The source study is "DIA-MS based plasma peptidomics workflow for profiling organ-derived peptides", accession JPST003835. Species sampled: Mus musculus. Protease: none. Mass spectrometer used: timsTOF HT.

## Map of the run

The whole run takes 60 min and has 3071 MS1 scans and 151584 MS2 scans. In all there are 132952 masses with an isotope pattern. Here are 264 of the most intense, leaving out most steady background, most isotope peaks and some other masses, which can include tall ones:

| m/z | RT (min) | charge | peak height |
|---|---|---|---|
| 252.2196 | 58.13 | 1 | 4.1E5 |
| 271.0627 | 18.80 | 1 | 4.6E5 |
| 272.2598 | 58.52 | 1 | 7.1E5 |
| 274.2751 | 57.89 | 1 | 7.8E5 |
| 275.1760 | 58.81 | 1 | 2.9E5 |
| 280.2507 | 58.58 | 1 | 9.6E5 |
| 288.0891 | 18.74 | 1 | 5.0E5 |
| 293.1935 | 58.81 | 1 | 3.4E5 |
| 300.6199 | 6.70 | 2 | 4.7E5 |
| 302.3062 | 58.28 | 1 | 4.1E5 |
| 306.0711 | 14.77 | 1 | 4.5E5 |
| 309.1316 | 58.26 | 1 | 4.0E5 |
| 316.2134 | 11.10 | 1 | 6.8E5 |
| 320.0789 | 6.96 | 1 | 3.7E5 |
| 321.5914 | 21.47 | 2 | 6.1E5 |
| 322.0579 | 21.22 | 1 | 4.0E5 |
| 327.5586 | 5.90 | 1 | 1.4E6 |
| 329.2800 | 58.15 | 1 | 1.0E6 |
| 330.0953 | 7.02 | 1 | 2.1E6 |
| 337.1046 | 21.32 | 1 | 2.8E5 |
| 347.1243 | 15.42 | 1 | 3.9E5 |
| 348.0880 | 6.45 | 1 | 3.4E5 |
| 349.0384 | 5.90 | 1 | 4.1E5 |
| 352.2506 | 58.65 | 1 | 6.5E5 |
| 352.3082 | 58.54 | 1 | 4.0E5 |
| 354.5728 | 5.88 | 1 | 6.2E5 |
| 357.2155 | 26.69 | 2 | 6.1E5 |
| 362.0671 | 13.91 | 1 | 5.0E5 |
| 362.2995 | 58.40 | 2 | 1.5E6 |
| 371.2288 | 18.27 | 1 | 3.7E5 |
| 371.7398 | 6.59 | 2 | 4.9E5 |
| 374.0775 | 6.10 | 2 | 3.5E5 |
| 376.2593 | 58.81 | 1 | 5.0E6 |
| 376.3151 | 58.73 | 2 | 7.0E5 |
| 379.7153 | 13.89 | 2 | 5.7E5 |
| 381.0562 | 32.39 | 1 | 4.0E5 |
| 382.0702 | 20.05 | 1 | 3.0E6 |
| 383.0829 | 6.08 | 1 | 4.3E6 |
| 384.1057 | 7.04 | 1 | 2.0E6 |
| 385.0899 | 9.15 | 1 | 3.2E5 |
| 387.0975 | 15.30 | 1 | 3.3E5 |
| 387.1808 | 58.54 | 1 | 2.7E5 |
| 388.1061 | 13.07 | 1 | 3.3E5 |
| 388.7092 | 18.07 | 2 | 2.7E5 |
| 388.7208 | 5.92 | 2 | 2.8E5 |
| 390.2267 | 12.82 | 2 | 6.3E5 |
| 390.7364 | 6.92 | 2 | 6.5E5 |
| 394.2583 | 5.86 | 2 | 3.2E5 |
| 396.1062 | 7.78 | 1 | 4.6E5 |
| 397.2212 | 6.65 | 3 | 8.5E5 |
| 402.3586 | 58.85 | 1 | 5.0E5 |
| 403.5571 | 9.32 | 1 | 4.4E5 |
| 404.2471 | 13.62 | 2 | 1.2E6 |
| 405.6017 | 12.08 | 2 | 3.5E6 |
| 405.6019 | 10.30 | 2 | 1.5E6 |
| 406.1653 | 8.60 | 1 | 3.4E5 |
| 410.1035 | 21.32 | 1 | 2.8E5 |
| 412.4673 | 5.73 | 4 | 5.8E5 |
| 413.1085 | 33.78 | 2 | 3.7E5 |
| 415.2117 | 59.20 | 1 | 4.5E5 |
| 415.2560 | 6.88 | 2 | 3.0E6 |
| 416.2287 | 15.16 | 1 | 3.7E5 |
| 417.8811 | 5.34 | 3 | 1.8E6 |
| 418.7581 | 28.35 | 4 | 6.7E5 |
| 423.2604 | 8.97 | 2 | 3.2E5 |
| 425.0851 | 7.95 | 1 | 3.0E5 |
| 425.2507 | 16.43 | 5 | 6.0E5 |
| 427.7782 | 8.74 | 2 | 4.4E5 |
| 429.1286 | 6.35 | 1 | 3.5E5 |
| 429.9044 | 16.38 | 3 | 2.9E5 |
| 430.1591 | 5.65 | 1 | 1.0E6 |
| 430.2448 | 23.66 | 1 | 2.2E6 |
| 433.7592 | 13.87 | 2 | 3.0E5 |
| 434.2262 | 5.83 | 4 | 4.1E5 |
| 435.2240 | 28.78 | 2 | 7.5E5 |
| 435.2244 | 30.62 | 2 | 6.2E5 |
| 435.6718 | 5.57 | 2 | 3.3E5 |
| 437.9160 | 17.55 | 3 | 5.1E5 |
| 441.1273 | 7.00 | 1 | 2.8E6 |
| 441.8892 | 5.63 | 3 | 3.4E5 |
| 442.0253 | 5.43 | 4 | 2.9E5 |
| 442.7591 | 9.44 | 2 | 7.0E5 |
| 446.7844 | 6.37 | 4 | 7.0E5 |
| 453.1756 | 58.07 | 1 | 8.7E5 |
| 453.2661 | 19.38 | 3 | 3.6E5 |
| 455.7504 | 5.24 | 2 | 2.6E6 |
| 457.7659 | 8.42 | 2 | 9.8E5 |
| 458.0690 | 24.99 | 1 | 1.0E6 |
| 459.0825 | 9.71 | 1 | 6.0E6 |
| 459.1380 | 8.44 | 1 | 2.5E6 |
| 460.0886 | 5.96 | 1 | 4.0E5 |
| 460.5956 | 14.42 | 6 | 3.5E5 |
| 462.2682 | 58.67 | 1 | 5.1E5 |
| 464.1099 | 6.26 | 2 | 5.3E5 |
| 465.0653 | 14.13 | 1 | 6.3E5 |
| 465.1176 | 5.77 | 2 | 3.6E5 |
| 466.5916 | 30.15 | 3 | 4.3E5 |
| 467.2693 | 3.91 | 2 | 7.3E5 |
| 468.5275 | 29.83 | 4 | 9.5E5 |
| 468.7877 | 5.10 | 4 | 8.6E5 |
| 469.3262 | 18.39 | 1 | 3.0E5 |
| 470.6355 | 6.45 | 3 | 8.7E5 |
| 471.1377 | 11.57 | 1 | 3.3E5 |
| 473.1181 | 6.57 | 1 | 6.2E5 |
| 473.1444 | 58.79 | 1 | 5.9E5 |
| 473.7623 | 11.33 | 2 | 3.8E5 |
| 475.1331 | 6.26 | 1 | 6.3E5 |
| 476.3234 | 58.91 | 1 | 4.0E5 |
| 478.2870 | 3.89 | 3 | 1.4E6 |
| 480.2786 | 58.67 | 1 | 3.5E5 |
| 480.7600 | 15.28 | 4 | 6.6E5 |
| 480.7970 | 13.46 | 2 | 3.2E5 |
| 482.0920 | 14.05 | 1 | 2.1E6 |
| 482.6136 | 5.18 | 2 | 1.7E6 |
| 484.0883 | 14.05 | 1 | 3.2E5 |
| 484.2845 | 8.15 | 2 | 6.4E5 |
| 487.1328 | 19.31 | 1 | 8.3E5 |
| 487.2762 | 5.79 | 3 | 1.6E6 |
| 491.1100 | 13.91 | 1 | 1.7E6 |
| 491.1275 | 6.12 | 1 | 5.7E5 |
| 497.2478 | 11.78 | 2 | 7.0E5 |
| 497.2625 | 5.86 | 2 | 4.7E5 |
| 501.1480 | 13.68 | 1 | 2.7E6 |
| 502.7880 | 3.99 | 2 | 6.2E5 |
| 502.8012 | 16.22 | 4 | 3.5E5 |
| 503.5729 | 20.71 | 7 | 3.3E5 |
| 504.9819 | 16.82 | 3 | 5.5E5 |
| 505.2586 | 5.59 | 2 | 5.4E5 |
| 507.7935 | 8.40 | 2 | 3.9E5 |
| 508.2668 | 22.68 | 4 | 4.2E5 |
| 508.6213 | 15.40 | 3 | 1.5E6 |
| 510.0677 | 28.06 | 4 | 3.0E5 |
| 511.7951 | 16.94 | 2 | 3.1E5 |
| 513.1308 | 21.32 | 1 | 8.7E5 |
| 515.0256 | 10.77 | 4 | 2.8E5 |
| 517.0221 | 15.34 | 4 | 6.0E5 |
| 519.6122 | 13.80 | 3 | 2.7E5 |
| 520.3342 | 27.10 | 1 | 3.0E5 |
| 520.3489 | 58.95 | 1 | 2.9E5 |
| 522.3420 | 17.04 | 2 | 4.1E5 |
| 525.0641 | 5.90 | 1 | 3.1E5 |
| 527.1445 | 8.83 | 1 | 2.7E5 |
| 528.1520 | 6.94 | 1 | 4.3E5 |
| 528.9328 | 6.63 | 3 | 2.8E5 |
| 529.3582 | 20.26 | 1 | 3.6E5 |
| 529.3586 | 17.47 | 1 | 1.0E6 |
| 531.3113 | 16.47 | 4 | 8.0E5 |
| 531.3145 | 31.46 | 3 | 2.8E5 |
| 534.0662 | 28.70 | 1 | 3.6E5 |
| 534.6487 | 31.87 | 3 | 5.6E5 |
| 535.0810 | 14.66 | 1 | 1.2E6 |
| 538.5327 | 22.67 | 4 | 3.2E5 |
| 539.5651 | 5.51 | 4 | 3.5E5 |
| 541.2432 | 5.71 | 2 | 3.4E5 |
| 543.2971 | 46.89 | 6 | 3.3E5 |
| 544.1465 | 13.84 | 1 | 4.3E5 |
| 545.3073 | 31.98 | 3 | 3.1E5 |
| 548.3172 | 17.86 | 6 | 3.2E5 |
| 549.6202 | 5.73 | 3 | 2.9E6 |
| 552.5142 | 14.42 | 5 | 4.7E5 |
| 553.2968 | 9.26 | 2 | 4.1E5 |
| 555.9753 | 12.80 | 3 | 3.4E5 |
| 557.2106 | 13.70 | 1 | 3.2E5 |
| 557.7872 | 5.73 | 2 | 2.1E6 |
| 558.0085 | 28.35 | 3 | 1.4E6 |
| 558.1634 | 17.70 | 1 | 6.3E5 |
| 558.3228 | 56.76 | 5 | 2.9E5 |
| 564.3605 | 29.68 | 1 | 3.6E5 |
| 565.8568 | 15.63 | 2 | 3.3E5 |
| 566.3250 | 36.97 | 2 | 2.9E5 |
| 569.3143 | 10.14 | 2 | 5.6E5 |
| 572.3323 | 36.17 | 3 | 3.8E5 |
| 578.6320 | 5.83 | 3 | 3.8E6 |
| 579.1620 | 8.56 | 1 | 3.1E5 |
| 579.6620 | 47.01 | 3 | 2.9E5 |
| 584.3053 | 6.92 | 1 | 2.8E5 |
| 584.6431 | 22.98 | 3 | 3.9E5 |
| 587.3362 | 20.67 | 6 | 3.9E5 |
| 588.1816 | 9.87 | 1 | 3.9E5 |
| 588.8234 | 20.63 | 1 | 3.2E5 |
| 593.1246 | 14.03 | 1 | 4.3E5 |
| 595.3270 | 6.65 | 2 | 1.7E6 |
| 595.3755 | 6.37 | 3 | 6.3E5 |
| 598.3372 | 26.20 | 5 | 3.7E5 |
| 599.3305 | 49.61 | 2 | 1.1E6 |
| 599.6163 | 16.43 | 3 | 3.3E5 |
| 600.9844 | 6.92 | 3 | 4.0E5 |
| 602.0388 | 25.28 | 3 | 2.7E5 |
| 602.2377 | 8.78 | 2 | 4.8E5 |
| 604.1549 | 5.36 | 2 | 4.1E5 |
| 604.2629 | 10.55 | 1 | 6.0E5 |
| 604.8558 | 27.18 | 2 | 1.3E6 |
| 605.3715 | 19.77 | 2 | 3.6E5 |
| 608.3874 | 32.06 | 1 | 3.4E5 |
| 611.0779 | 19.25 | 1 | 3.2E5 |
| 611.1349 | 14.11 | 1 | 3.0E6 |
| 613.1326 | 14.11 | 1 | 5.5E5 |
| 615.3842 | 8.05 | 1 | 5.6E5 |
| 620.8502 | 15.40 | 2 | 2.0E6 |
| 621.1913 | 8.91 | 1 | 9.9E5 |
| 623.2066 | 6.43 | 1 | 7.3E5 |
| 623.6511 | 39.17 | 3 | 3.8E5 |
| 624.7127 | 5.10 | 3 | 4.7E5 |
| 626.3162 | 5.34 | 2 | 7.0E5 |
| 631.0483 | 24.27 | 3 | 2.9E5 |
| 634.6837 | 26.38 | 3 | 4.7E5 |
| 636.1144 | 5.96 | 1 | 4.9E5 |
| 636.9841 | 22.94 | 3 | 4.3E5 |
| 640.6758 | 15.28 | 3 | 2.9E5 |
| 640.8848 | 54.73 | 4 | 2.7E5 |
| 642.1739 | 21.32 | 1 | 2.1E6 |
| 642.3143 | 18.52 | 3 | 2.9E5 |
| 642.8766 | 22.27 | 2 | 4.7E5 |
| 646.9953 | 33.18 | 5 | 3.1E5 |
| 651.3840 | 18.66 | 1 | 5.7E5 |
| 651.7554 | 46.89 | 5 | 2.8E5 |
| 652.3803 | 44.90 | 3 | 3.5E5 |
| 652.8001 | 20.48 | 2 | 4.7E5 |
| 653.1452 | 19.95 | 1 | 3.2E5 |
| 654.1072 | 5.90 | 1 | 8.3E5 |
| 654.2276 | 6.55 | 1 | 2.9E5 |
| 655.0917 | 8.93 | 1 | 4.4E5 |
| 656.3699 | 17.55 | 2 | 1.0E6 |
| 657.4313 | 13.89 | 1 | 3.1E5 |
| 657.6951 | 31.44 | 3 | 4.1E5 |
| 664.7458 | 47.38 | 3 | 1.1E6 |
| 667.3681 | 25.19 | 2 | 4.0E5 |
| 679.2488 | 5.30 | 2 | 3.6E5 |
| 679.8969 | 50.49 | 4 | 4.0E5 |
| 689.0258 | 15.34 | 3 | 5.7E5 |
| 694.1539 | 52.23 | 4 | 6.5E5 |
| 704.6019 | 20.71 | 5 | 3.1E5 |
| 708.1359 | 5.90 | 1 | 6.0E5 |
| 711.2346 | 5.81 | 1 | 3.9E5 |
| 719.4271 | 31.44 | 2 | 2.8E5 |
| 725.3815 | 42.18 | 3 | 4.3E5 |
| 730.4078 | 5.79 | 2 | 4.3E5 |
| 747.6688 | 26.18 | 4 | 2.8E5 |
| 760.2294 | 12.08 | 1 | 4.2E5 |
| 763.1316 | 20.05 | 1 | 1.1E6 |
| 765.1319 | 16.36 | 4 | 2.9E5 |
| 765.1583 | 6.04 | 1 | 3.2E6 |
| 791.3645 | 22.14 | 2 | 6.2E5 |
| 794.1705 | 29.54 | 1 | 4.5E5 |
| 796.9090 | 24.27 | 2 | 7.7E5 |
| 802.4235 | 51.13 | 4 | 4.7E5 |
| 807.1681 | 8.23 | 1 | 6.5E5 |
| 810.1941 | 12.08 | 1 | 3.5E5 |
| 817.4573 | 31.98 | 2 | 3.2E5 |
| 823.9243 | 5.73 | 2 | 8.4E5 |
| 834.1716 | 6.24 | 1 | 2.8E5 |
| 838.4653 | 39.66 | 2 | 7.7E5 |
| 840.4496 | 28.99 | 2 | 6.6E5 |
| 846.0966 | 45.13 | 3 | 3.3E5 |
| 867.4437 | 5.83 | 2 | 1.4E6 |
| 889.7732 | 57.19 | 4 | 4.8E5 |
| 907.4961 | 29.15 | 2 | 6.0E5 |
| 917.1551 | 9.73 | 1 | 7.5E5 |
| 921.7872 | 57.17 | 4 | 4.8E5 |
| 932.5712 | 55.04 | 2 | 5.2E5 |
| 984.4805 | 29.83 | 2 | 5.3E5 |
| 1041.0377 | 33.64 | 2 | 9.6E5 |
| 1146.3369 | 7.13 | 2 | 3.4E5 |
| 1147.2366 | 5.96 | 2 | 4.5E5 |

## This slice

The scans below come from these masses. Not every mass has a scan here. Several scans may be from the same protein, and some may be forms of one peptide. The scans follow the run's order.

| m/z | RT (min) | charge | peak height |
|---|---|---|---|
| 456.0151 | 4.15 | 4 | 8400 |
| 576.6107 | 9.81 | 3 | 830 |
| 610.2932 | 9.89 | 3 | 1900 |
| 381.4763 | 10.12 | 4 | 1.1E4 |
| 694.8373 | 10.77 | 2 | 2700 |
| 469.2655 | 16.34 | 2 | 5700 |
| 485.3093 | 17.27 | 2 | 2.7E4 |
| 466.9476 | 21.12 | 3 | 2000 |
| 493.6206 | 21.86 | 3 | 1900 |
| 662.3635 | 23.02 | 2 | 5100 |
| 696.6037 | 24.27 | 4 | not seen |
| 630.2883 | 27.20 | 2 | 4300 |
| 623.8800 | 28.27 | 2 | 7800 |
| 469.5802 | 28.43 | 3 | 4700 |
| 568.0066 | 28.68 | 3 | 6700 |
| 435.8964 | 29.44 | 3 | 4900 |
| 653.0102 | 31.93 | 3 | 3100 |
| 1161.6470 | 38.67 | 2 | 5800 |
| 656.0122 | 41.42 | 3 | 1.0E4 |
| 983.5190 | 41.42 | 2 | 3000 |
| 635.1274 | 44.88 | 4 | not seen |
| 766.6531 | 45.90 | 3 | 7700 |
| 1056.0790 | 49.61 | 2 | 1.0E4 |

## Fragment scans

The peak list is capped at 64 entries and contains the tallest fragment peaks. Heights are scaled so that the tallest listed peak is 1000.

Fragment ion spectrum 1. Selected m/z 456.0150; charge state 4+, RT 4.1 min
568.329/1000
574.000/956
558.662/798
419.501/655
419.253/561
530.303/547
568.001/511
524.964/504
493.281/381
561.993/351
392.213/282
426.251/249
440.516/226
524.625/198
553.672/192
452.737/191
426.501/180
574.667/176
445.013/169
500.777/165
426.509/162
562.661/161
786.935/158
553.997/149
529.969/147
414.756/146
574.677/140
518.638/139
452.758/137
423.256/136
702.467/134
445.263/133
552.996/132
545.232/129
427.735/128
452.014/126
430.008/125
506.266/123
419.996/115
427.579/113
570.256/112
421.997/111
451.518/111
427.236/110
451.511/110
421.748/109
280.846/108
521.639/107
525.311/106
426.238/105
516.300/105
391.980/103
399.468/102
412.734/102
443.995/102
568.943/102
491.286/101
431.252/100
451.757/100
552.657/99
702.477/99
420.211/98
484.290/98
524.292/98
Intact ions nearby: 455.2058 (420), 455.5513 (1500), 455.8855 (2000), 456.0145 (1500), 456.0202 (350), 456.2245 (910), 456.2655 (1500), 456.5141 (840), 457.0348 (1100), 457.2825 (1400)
Explained peaks: 702.467 is y6, 484.290 is y8(2+) +QH, 392.213 is b7(2+), 427.735 is b8(2+) +A, 530.303 is b14(3+), 568.001 is b15(3+) +L, 568.329 is y10-18(2+), 451.511 is precursor-18(4+), 451.757 is precursor-17(4+)
Best candidate: GGQRRIDAQHKRGKLT
Est. probability: 70%

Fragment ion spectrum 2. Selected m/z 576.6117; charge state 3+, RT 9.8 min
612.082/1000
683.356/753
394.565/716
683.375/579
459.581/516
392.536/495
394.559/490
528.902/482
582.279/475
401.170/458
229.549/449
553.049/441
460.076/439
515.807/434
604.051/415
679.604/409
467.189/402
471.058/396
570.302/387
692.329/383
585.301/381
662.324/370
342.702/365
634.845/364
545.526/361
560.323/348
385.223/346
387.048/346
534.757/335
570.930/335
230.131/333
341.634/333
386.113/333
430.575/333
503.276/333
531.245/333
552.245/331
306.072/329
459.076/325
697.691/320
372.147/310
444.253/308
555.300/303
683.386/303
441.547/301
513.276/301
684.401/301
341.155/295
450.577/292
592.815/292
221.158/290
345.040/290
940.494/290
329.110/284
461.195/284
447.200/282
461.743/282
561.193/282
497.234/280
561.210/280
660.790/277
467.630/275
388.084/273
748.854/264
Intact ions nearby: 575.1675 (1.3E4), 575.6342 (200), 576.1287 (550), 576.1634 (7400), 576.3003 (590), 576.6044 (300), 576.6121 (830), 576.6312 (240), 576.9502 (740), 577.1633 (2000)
Explained peaks: 385.223 is y3 +KTH, 513.276 is y5 +GA, 570.302 is y6 +G, 683.386 is y7 +L, 940.494 is y9 +EQ, 585.301 is y11(2+) +TQ, 634.845 is y12(2+) +V, 461.743 is y9-18(2+), 570.930 is precursor-17(3+)
Best candidate: TNEDVTQEQLGGAKTH
Est. probability: 90%

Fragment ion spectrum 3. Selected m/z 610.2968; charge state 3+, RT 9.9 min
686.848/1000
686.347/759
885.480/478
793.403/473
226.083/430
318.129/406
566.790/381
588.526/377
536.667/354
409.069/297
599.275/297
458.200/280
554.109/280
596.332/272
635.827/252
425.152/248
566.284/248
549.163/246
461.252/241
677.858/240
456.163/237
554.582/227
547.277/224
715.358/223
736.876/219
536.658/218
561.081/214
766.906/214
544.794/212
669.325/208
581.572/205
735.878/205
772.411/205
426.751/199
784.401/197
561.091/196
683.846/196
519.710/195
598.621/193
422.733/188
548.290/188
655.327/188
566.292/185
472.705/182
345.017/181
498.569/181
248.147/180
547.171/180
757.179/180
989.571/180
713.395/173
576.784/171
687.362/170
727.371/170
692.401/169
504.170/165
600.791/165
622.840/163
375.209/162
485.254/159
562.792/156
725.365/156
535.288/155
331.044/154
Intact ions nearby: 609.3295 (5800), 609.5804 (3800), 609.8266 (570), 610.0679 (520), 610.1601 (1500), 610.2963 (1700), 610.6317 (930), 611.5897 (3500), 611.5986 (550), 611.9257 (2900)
Explained peaks: 885.480 is y9, 635.827 is y12(2+) +QEQ, 686.347 is y13(2+) +T, 735.878 is y14(2+) +V, 793.403 is y15(2+) +D, 562.792 is y11-18(2+), 727.371 is y14-17(2+), 784.401 is y15-18(2+), 226.083 is b2-18, 686.848 is y13(2+) M+1
Best candidate: NEDVTQEQLGGAKTHTT
Est. probability: 90%

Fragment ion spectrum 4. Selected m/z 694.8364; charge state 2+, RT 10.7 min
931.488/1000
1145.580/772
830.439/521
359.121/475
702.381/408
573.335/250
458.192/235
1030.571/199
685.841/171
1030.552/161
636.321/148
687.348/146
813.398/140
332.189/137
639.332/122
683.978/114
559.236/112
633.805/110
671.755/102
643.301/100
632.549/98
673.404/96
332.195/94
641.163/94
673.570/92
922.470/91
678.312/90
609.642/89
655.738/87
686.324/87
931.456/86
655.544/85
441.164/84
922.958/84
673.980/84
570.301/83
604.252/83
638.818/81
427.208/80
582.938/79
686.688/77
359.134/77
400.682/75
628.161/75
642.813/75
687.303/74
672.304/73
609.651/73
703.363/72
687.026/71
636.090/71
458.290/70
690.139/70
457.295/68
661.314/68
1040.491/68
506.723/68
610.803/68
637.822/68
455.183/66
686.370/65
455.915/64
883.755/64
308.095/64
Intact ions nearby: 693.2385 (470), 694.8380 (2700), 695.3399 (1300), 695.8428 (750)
Explained peaks: 332.195 is y4, 573.335 is y6 +QL, 702.381 is y7 +E, 830.439 is y8 +Q, 931.488 is y9 +T, 1030.552 is y10 +V, 1145.580 is y11 +D, 637.822 is y12(2+) +E, 359.121 is b3 +NED, 458.192 is b4 +V, 559.236 is b5 +T, 687.303 is b6 +Q, 813.398 is y8-17, 441.164 is b4-17, 685.841 is precursor-18(2+), 686.324 is precursor-17(2+)
Best candidate: NEDVTQEQLGGAK
Est. probability: 99%

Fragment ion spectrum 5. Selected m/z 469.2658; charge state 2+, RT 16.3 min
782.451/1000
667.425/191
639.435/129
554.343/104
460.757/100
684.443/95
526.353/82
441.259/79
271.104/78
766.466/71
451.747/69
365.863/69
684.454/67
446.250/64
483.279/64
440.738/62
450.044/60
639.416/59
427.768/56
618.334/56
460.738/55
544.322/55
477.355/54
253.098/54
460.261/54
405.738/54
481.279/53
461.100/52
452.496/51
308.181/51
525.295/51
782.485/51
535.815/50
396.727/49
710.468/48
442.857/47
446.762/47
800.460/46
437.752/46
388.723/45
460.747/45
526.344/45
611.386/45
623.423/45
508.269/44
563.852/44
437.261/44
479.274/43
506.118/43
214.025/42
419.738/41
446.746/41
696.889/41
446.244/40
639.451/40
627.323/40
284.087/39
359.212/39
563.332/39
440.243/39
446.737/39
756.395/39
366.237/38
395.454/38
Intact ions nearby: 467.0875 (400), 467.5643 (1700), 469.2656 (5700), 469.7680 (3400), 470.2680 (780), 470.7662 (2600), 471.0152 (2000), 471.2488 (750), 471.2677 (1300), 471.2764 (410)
Explained peaks: 271.104 is y2 +DH, 766.466 is y6, 441.259 is b4, 554.343 is b5 +I, 667.425 is b6 +L, 782.451 is b7 +D, 253.098 is y2-18, 526.344 is a5, 639.435 is a6, 460.261 is precursor-18(2+), 460.747 is precursor-17(2+)
Best candidate: GNLRILDH
Est. probability: 98%

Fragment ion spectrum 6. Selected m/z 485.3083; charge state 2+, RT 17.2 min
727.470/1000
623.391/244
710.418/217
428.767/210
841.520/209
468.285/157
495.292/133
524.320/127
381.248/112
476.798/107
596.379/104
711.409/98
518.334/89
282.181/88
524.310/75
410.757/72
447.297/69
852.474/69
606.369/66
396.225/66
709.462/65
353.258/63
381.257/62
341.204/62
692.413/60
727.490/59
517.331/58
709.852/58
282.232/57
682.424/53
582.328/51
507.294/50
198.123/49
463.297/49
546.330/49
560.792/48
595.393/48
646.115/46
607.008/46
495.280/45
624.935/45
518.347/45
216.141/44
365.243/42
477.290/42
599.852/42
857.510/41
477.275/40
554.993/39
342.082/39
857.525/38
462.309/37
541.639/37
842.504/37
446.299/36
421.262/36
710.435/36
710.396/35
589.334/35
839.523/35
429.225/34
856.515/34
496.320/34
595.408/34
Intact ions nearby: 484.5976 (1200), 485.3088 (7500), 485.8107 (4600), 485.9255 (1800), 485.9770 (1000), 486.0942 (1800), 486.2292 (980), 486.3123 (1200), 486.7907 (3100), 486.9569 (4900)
Explained peaks: 446.299 is y4, 517.331 is y5 +A, 727.470 is y7 +PL, 841.520 is y8 +N, 421.262 is y8(2+), 524.320 is b5, 623.391 is b6 +V, 710.418 is b7 +S, 709.462 is y7-18, 710.435 is y7-17, 507.294 is b5-17, 606.369 is b6-17, 692.413 is b7-18, 410.757 is b8-18(2+), 595.393 is a6, 682.424 is a7, 476.798 is precursor-17(2+), 282.181 is internal-PLA, 381.248 is internal-PLAV, 396.225 is internal-NPLA, 468.285 is internal-PLAVS, 596.379 is internal-PLAVSK
Best candidate: KNPLAVSKI
Est. probability: 99%

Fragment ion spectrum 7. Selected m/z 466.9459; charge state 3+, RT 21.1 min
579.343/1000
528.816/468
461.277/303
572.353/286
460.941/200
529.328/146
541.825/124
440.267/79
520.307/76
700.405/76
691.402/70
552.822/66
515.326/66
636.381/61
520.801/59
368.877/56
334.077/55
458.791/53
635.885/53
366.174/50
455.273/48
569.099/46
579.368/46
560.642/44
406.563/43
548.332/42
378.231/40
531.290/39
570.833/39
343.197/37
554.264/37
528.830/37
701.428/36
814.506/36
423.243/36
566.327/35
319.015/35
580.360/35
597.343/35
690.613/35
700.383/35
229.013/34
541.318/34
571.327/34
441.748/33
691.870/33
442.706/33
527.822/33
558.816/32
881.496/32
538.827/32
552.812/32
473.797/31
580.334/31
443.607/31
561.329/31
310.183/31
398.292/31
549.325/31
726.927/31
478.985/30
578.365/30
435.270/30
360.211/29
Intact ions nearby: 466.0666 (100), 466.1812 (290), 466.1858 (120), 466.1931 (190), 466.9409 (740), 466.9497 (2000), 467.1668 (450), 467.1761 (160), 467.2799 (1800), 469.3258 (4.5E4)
Explained peaks: 515.326 is y5, 572.353 is y6 +G, 700.405 is y7 +Q, 528.816 is y10(2+) +SRL, 579.343 is y11(2+) +T, 635.885 is y12(2+) +L, 343.197 is b3 +QLT, 520.307 is y10-17(2+), 570.833 is y11-17(2+), 561.329 is b10-18(2+), 597.343 is b11-17(2+), 460.941 is precursor-18(3+), 461.277 is precursor-17(3+), 455.273 is internal-RLQG
Best candidate: QLTSRLQGVRALG
Est. probability: 99%

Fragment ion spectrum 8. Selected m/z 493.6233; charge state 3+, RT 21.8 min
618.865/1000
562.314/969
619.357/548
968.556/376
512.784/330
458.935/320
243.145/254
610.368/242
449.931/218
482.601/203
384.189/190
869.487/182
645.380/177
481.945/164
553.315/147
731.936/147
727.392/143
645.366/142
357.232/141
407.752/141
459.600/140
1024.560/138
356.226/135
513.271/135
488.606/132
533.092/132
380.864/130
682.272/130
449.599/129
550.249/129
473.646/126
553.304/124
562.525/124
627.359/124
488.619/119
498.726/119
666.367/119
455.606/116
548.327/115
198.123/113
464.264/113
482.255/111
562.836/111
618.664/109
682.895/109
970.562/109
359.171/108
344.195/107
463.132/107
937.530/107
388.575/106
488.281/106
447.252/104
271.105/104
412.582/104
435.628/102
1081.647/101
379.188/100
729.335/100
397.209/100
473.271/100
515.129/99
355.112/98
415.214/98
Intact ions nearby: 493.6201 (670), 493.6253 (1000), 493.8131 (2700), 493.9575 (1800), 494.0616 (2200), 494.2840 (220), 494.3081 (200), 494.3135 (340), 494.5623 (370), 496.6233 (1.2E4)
Explained peaks: 271.105 is y2 +DH, 384.189 is y3 +L, 937.530 is y8, 1024.560 is y9 +S, 512.784 is y9(2+), 562.314 is y10(2+) +V, 618.865 is y11(2+) +I, 682.895 is y12(2+) +K, 455.606 is y12(3+), 243.145 is b2 +NK, 356.226 is b3 +I, 548.327 is b10(2+), 553.304 is y10-18(2+)
Best candidate: NKIVSGNLRILDH
Est. probability: 99%

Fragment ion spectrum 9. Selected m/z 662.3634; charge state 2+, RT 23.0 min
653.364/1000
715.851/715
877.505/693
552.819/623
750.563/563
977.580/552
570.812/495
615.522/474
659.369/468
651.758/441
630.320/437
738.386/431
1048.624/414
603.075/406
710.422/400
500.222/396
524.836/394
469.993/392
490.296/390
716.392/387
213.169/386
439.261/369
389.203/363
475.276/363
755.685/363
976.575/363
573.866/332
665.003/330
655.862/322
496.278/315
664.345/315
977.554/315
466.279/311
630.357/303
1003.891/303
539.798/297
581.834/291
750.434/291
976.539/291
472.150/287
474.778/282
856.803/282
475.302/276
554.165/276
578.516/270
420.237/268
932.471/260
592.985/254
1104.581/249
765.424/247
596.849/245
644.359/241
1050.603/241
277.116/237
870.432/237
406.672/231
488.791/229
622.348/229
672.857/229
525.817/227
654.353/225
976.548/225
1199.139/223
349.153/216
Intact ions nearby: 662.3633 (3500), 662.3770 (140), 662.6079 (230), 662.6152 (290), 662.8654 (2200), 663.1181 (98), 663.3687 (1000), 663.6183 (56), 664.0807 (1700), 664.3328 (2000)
Explained peaks: 277.116 is y3 +GSN, 659.369 is y7, 877.505 is b8, 439.261 is b8(2+), 976.575 is b9 +V, 488.791 is b9(2+), 552.819 is b11(2+) +AG, 653.364 is precursor-18(2+)
Best candidate: GGKHWVVIVAGSN
Est. probability: 90%

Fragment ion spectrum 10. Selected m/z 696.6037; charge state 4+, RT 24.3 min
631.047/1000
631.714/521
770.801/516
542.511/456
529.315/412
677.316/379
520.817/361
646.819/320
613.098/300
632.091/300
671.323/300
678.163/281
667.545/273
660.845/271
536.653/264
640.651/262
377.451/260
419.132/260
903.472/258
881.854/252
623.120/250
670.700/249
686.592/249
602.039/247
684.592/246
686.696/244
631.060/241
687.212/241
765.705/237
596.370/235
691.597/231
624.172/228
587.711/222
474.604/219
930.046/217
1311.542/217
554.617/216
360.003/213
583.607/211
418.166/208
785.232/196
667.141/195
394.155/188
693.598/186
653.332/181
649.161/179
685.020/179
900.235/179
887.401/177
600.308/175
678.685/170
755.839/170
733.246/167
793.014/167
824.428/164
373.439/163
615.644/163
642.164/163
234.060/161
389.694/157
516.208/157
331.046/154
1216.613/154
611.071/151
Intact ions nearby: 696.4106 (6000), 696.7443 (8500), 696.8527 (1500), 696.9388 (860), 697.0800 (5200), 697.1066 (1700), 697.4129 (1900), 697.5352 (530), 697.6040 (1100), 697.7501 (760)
Explained peaks: none made
Best candidate: no confident match

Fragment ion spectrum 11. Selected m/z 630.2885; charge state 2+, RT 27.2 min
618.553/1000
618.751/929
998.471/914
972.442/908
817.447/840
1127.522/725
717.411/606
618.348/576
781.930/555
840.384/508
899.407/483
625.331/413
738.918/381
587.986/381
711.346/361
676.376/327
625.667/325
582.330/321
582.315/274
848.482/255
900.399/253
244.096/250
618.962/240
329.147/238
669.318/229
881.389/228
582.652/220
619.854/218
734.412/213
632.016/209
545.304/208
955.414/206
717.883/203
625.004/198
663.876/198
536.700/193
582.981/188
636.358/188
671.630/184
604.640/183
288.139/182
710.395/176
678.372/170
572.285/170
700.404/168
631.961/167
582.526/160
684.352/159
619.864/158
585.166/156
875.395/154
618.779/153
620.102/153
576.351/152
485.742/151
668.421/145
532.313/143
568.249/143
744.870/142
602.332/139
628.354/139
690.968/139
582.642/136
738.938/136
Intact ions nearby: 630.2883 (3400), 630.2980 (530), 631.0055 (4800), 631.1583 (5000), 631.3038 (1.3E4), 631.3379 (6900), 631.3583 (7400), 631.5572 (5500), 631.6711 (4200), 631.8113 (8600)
Explained peaks: 875.395 is y7, 972.442 is y8 +P, 288.139 is b2 +TW, 669.318 is b5 +PHF, 899.407 is b7 +TE, 998.471 is b8 +V, 1127.522 is b9 +E, 244.096 is y2-18, 955.414 is y8-17, 881.389 is b7-18, 711.346 is internal-PHFTEV
Best candidate: TWPHFTEVEN
Est. probability: 99%

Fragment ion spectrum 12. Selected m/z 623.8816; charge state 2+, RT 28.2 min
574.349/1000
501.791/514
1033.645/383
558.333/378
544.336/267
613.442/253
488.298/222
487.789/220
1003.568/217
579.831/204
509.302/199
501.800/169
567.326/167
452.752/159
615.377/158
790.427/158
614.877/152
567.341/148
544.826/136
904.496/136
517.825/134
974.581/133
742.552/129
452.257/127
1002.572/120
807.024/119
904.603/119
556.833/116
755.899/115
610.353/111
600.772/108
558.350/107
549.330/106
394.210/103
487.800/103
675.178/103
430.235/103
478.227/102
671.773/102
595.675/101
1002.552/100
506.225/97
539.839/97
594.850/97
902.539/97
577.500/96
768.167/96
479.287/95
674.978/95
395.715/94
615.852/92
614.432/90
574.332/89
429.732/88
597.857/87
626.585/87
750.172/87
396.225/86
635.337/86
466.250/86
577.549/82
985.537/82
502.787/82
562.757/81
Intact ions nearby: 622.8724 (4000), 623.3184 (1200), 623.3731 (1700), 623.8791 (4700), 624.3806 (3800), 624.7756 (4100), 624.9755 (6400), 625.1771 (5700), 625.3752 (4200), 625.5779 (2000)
Explained peaks: 613.442 is y5, 904.603 is y7 +YK, 1033.645 is y8 +E, 574.349 is y9(2+) +N, 506.225 is b4, 790.427 is b6 +KR, 395.715 is b6(2+), 452.257 is b7(2+) +I, 1002.572 is b8 +V, 501.791 is b8(2+), 558.333 is b9(2+) +L, 549.330 is b9-18(2+), 974.581 is a8, 614.877 is precursor-18(2+), 615.377 is precursor-18(2+) M+1
Best candidate: VNEYKRIVLL
Est. probability: 99%

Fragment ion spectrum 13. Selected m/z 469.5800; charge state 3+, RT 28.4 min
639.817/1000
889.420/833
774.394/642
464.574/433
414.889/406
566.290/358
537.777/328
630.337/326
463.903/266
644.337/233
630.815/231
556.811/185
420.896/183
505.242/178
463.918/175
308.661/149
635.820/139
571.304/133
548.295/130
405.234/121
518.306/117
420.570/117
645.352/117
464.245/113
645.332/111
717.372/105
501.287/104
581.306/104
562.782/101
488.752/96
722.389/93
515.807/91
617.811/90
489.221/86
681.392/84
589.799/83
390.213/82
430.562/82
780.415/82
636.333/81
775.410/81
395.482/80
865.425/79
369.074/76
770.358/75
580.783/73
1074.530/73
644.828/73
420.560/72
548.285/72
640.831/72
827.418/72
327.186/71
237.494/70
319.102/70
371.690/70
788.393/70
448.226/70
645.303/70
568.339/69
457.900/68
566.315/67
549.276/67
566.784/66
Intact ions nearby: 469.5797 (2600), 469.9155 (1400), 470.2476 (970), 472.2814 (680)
Explained peaks: 717.372 is y5, 774.394 is y6 +G, 889.420 is y7 +D, 1074.530 is y9 +GK, 537.777 is y9(2+), 639.817 is y11(2+) +GF, 390.213 is b4, 518.306 is b5 +K, 644.337 is b11(2+), 630.815 is y11-18(2+), 501.287 is b5-17, 308.661 is b6-17(2+), 488.752 is b9-17(2+), 635.820 is b11-17(2+), 463.903 is precursor-17(3+)
Best candidate: KGFGKDGFRFFT
Est. probability: 99%

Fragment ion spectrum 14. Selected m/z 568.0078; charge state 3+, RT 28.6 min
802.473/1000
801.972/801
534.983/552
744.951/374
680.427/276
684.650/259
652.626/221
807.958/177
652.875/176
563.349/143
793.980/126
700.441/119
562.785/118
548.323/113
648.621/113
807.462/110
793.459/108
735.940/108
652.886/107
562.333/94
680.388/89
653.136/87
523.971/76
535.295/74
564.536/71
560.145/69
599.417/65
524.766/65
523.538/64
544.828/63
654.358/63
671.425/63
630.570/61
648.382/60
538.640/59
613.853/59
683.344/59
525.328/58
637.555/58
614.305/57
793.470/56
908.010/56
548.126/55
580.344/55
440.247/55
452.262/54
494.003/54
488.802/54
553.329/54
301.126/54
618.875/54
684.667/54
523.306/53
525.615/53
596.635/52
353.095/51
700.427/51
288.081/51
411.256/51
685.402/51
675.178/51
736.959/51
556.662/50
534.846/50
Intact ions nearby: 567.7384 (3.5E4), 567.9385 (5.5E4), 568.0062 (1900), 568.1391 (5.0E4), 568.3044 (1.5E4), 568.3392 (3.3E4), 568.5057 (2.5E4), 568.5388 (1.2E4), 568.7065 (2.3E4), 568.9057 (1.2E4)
Explained peaks: 700.441 is y6, 534.846 is y9(2+) +RIV, 680.427 is y11(2+) +YK, 744.951 is y12(2+) +E, 801.972 is y13(2+) +N, 534.983 is y13(3+), 452.262 is b7(2+), 671.425 is y11-18(2+), 735.940 is y12-18(2+), 793.459 is y13-17(2+), 562.333 is precursor-17(3+), 802.473 is y13(2+) M+1
Best candidate: VNEYKRIVLLRGLE
Est. probability: 90%

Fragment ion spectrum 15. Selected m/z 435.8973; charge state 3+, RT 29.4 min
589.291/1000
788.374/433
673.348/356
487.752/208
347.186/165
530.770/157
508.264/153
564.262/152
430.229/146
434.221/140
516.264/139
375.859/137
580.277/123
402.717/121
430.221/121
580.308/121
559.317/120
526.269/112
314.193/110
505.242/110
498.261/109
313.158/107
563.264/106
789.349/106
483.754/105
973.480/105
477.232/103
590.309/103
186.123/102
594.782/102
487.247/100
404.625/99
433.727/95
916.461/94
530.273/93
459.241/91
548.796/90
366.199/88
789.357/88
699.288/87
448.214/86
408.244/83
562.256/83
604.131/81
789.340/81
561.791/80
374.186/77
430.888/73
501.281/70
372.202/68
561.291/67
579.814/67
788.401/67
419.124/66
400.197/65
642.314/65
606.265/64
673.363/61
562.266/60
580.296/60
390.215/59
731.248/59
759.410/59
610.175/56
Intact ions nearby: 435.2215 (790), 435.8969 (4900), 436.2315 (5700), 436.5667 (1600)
Against scan 13, the neutral mass is about 101.05 Da lighter. The peaks in common include scan 13's b4. Moved by the same mass, divided by the ion's charge: scan 13's y6 to 673.348 (y5 here), y7 to 788.374 (y6 here), y9 to 973.480 (y8 here), y9(2+) to 487.247 (y8(2+) here), y11(2+) to 589.291 (y10(2+) here).
Explained peaks: 313.158 is y2 +FF, 673.348 is y5 +GFR, 788.374 is y6 +D, 916.461 is y7 +K, 973.480 is y8 +G, 487.247 is y8(2+), 589.291 is y10(2+) +GF, 186.123 is b2 +KG, 390.215 is b4 +FG, 580.296 is y10-18(2+), 372.202 is b4-18, 501.281 is b5-17, 561.791 is b10-18(2+), 430.221 is precursor-17(3+), 508.264 is internal-GFRF
Best candidate: KGFGKDGFRFF
Est. probability: 99%

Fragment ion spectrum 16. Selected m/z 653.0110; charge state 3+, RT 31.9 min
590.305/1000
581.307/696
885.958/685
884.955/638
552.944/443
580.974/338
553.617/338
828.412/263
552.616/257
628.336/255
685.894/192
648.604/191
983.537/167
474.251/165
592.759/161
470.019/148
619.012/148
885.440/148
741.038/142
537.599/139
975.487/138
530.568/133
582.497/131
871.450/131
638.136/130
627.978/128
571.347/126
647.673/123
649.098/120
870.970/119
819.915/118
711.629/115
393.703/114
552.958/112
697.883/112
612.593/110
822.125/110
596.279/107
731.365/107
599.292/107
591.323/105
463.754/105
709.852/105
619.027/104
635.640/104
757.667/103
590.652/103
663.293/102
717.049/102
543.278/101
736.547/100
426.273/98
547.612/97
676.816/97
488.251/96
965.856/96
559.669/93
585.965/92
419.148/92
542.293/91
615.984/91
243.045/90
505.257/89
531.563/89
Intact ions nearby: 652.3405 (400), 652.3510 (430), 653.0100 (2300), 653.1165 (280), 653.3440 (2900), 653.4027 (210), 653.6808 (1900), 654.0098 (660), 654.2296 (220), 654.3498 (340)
Explained peaks: 731.365 is b6, 975.487 is b8 +MI, 488.251 is b8(2+), 828.412 is b14(2+), 884.955 is b15(2+) +L
Best candidate: RTKTEDMISQLHTNLLG
Est. probability: 90%

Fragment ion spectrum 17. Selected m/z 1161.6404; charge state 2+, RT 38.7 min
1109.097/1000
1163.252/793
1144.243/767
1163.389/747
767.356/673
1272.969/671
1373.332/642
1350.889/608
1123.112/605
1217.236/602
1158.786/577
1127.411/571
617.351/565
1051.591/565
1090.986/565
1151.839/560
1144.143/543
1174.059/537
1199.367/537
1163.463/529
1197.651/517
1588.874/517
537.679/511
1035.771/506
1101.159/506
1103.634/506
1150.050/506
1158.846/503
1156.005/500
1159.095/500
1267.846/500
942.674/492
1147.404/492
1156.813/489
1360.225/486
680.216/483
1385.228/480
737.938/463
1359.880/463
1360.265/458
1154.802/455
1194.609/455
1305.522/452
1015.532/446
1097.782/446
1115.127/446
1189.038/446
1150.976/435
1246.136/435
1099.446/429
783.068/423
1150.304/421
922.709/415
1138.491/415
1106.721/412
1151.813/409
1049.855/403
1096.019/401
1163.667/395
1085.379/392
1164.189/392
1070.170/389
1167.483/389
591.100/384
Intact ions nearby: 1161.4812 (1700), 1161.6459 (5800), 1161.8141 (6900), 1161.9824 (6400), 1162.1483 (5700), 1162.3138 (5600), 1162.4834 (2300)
Explained peaks: none made
Best candidate: unknown

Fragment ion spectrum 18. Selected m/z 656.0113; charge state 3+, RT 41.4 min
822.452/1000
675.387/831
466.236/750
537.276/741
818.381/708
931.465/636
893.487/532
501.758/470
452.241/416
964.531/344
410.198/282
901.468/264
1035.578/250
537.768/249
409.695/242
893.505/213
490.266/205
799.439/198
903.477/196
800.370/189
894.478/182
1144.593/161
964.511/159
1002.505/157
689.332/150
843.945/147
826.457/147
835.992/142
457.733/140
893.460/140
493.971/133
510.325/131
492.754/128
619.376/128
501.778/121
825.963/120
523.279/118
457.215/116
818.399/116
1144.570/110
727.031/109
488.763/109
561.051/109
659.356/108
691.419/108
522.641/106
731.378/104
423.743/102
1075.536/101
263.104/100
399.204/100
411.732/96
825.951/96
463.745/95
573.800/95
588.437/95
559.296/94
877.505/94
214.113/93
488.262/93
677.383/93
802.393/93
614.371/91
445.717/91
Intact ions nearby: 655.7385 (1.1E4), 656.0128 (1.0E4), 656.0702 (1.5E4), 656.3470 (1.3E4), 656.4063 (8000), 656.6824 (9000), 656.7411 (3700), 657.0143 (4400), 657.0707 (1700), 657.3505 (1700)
Explained peaks: 490.266 is y4, 675.387 is y6 +GK, 822.452 is y7 +F, 411.732 is y7(2+), 893.487 is y8 +A, 964.531 is y9 +A, 1035.578 is y10 +A, 818.381 is b7, 409.695 is b7(2+), 931.465 is b8 +L, 466.236 is b8(2+), 1002.505 is b9 +A, 501.758 is b9(2+), 537.276 is b10(2+) +A, 1144.570 is b11 +A, 843.945 is b16(2+), 263.104 is y2-17, 800.370 is b7-18, 492.754 is b9-18(2+), 903.477 is a8
Best candidate: EAFREANLAAAFGKPINF
Est. probability: 90%

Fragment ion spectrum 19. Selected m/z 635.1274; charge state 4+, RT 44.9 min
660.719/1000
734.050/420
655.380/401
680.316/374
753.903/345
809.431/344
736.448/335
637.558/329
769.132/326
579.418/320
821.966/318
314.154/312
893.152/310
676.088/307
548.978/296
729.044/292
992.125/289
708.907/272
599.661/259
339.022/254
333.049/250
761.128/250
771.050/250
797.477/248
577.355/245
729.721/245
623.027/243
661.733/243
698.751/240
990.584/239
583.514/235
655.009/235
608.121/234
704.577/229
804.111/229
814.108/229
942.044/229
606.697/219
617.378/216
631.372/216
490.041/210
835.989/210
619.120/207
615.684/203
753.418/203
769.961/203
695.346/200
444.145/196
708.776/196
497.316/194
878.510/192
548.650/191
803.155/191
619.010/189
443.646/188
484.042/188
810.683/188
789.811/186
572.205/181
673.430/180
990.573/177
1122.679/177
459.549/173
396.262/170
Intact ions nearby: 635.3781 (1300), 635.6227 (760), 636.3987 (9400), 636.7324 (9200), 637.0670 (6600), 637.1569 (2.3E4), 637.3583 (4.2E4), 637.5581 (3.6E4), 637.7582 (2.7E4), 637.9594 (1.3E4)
Explained peaks: 708.907 is y12(2+), 942.044 is y16(2+), 990.584 is y17(2+) +P, 660.719 is y17(3+), 769.132 is y20(3+) +VLI, 655.380 is b6, 497.316 is b9(2+) +KLP, 314.154 is b3-18
Best candidate: MTVLIPKLPQLHGVRIFGINKY
Est. probability: 60%

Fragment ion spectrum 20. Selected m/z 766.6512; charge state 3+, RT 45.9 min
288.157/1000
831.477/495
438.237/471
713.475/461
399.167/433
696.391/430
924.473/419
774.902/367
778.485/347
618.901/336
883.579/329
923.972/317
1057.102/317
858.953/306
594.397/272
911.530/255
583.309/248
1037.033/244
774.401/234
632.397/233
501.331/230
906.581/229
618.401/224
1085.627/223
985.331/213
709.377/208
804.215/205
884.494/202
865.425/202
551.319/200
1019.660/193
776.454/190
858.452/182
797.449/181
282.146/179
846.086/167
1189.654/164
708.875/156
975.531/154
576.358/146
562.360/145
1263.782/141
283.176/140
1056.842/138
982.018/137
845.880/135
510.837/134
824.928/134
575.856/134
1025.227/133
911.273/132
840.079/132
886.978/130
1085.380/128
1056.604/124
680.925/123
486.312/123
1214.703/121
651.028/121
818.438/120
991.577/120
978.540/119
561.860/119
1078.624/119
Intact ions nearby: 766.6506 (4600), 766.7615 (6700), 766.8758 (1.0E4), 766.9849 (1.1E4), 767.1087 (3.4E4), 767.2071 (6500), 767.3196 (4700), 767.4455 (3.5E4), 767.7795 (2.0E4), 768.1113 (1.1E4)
Explained peaks: none made
Best candidate: unidentified

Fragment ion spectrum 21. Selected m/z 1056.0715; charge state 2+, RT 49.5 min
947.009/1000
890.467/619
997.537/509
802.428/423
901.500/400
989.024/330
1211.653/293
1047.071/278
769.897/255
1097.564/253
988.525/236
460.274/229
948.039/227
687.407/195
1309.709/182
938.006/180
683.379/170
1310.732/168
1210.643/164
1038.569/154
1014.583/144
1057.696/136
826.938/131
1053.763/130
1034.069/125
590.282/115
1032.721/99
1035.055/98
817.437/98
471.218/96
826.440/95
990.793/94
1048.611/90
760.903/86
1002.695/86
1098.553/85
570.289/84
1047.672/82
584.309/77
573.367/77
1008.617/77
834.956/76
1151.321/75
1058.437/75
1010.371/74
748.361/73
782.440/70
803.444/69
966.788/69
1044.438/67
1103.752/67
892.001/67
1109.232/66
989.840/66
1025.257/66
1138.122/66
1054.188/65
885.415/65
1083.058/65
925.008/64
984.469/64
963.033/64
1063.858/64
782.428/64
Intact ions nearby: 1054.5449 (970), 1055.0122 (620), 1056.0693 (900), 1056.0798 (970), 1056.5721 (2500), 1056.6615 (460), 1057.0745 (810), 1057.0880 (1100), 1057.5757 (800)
Explained peaks: 460.274 is y4, 573.367 is y5 +L, 687.407 is y7 +GG, 802.428 is y8 +D, 901.500 is y9 +V, 1014.583 is y10 +I, 948.039 is y18(2+), 590.282 is b5, 748.361 is b7 +TG, 885.415 is b8 +H, 984.469 is b9 +V, 1097.564 is b10 +L, 1210.643 is b11 +I, 1309.709 is b12 +V, 769.897 is b15(2+) +DGG, 826.440 is b16(2+) +L, 890.467 is b17(2+) +Q, 947.009 is b18(2+) +L, 997.537 is b19(2+) +T, 760.903 is b15-18(2+), 817.437 is b16-18(2+), 938.006 is b18-18(2+), 988.525 is b19-18(2+), 989.024 is b19-17(2+), 1047.071 is precursor-18(2+), 826.938 is b16(2+) M+1
Best candidate: ESPYITGHVLIVDGGLQLTV
Est. probability: 98%

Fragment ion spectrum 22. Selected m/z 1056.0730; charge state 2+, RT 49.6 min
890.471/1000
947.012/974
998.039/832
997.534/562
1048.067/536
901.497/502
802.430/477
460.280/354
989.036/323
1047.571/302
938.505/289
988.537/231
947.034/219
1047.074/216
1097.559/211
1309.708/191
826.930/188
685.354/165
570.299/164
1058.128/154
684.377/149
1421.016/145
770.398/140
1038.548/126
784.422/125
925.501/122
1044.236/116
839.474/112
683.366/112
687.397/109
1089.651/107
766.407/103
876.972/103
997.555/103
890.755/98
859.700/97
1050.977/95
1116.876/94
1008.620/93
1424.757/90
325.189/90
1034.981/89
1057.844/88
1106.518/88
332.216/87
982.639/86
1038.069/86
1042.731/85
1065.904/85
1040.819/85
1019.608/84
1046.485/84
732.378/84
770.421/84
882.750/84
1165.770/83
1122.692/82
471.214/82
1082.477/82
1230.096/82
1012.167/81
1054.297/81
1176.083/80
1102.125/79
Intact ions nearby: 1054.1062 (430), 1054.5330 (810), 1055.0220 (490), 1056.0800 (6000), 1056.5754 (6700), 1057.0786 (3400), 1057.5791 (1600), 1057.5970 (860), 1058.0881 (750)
Same precursor as scan 21 and at about the same time. The peaks in common include that scan's b12, b17(2+), b18(2+), b19(2+), y4, y7, y8 and y9.
Explained peaks: 332.216 is y3 +LTV, 460.280 is y4 +Q, 687.397 is y7 +GGL, 802.430 is y8 +D, 901.497 is y9 +V, 1097.559 is b10, 1309.708 is b12 +IV, 1424.757 is b13 +D, 890.471 is b17(2+), 947.012 is b18(2+) +L, 997.534 is b19(2+) +T, 784.422 is y8-18, 997.555 is y10-17, 732.378 is b14-18(2+), 938.505 is b18-17(2+), 988.537 is b19-18(2+), 989.036 is b19-17(2+), 1047.074 is precursor-18(2+), 1047.571 is precursor-17(2+), 998.039 is b19(2+) M+1, 1048.067 is precursor-17(2+) M+1
Best candidate: ESPYITGHVLIVDGGLQLTV
Est. probability: 90%

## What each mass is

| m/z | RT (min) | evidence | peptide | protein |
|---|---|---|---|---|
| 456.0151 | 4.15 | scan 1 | GGQRRIDAQHKRGKLT (uncertain) | Pccb, if the peptide is right |
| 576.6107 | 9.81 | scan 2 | TNEDVTQEQLGGAKTH | Pccb |
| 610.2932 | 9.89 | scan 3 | NEDVTQEQLGGAKTHTT | Pccb |
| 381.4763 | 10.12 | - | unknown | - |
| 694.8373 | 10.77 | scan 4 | NEDVTQEQLGGAK | Pccb |
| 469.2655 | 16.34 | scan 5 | GNLRILDH | Ugp2 |
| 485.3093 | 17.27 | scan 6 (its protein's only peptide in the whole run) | KNPLAVSKI | Hao1 (rests on one peptide) |
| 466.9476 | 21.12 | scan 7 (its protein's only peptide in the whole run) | QLTSRLQGVRALG | Nomo1 (rests on one peptide) |
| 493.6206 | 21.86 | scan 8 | NKIVSGNLRILDH | Ugp2 |
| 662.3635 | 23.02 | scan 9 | GGKHWVVIVAGSN | Lgmn |
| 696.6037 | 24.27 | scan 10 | unknown | - |
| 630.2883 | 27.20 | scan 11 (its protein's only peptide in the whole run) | TWPHFTEVEN | Pglyrp2 (rests on one peptide) |
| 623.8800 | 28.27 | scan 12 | VNEYKRIVLL | Ifi204 (or a close relative) |
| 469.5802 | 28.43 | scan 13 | KGFGKDGFRFFT | Pnpo |
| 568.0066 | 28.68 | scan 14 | VNEYKRIVLLRGLE | Ifi204 (or a close relative) |
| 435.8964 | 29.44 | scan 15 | KGFGKDGFRFF | Pnpo |
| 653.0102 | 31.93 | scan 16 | RTKTEDMISQLHTNLLG | Cbr4 |
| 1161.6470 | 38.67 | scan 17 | unknown | - |
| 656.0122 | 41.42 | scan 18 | EAFREANLAAAFGKPINF | Dld |
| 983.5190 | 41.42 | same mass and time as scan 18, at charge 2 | EAFREANLAAAFGKPINF | Dld |
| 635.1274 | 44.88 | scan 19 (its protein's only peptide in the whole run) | MTVLIPKLPQLHGVRIFGINKY (uncertain) | Ormdl3, if the peptide is right (rests on one peptide) |
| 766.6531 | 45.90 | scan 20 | unknown | - |
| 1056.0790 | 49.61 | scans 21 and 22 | ESPYITGHVLIVDGGLQLTV | Cbr4 |

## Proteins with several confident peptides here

- Scans 2, 3 and 4: 3 peptides of Propionyl-CoA carboxylase beta chain, mitochondrial (Pccb, Q99MN9). These scans cover residues 237-254 of its 541 residues. Scan 1 may belong here too.
- Scans 5 and 8: 2 peptides of UTP--glucose-1-phosphate uridylyltransferase (Ugp2, Q91ZJ5). These scans cover residues 496-508 of its 508 residues.
- Scans 12 and 14: 2 peptides of Interferon-activable protein 204 (Ifi204, P0DOV2). These scans cover residues 2-15 of its 619 residues. Each could also come from a close relative.
- Scans 13 and 15: 2 peptides of Pyridoxine-5'-phosphate oxidase (Pnpo, Q91XF0). These scans cover residues 100-111 of its 261 residues.
- Scans 16, 21 and 22: 2 peptides of 3-oxoacyl-[acyl-carrier-protein] reductase (Cbr4, Q91VT4). These scans cover residues 94-110 and 217-236 of its 236 residues.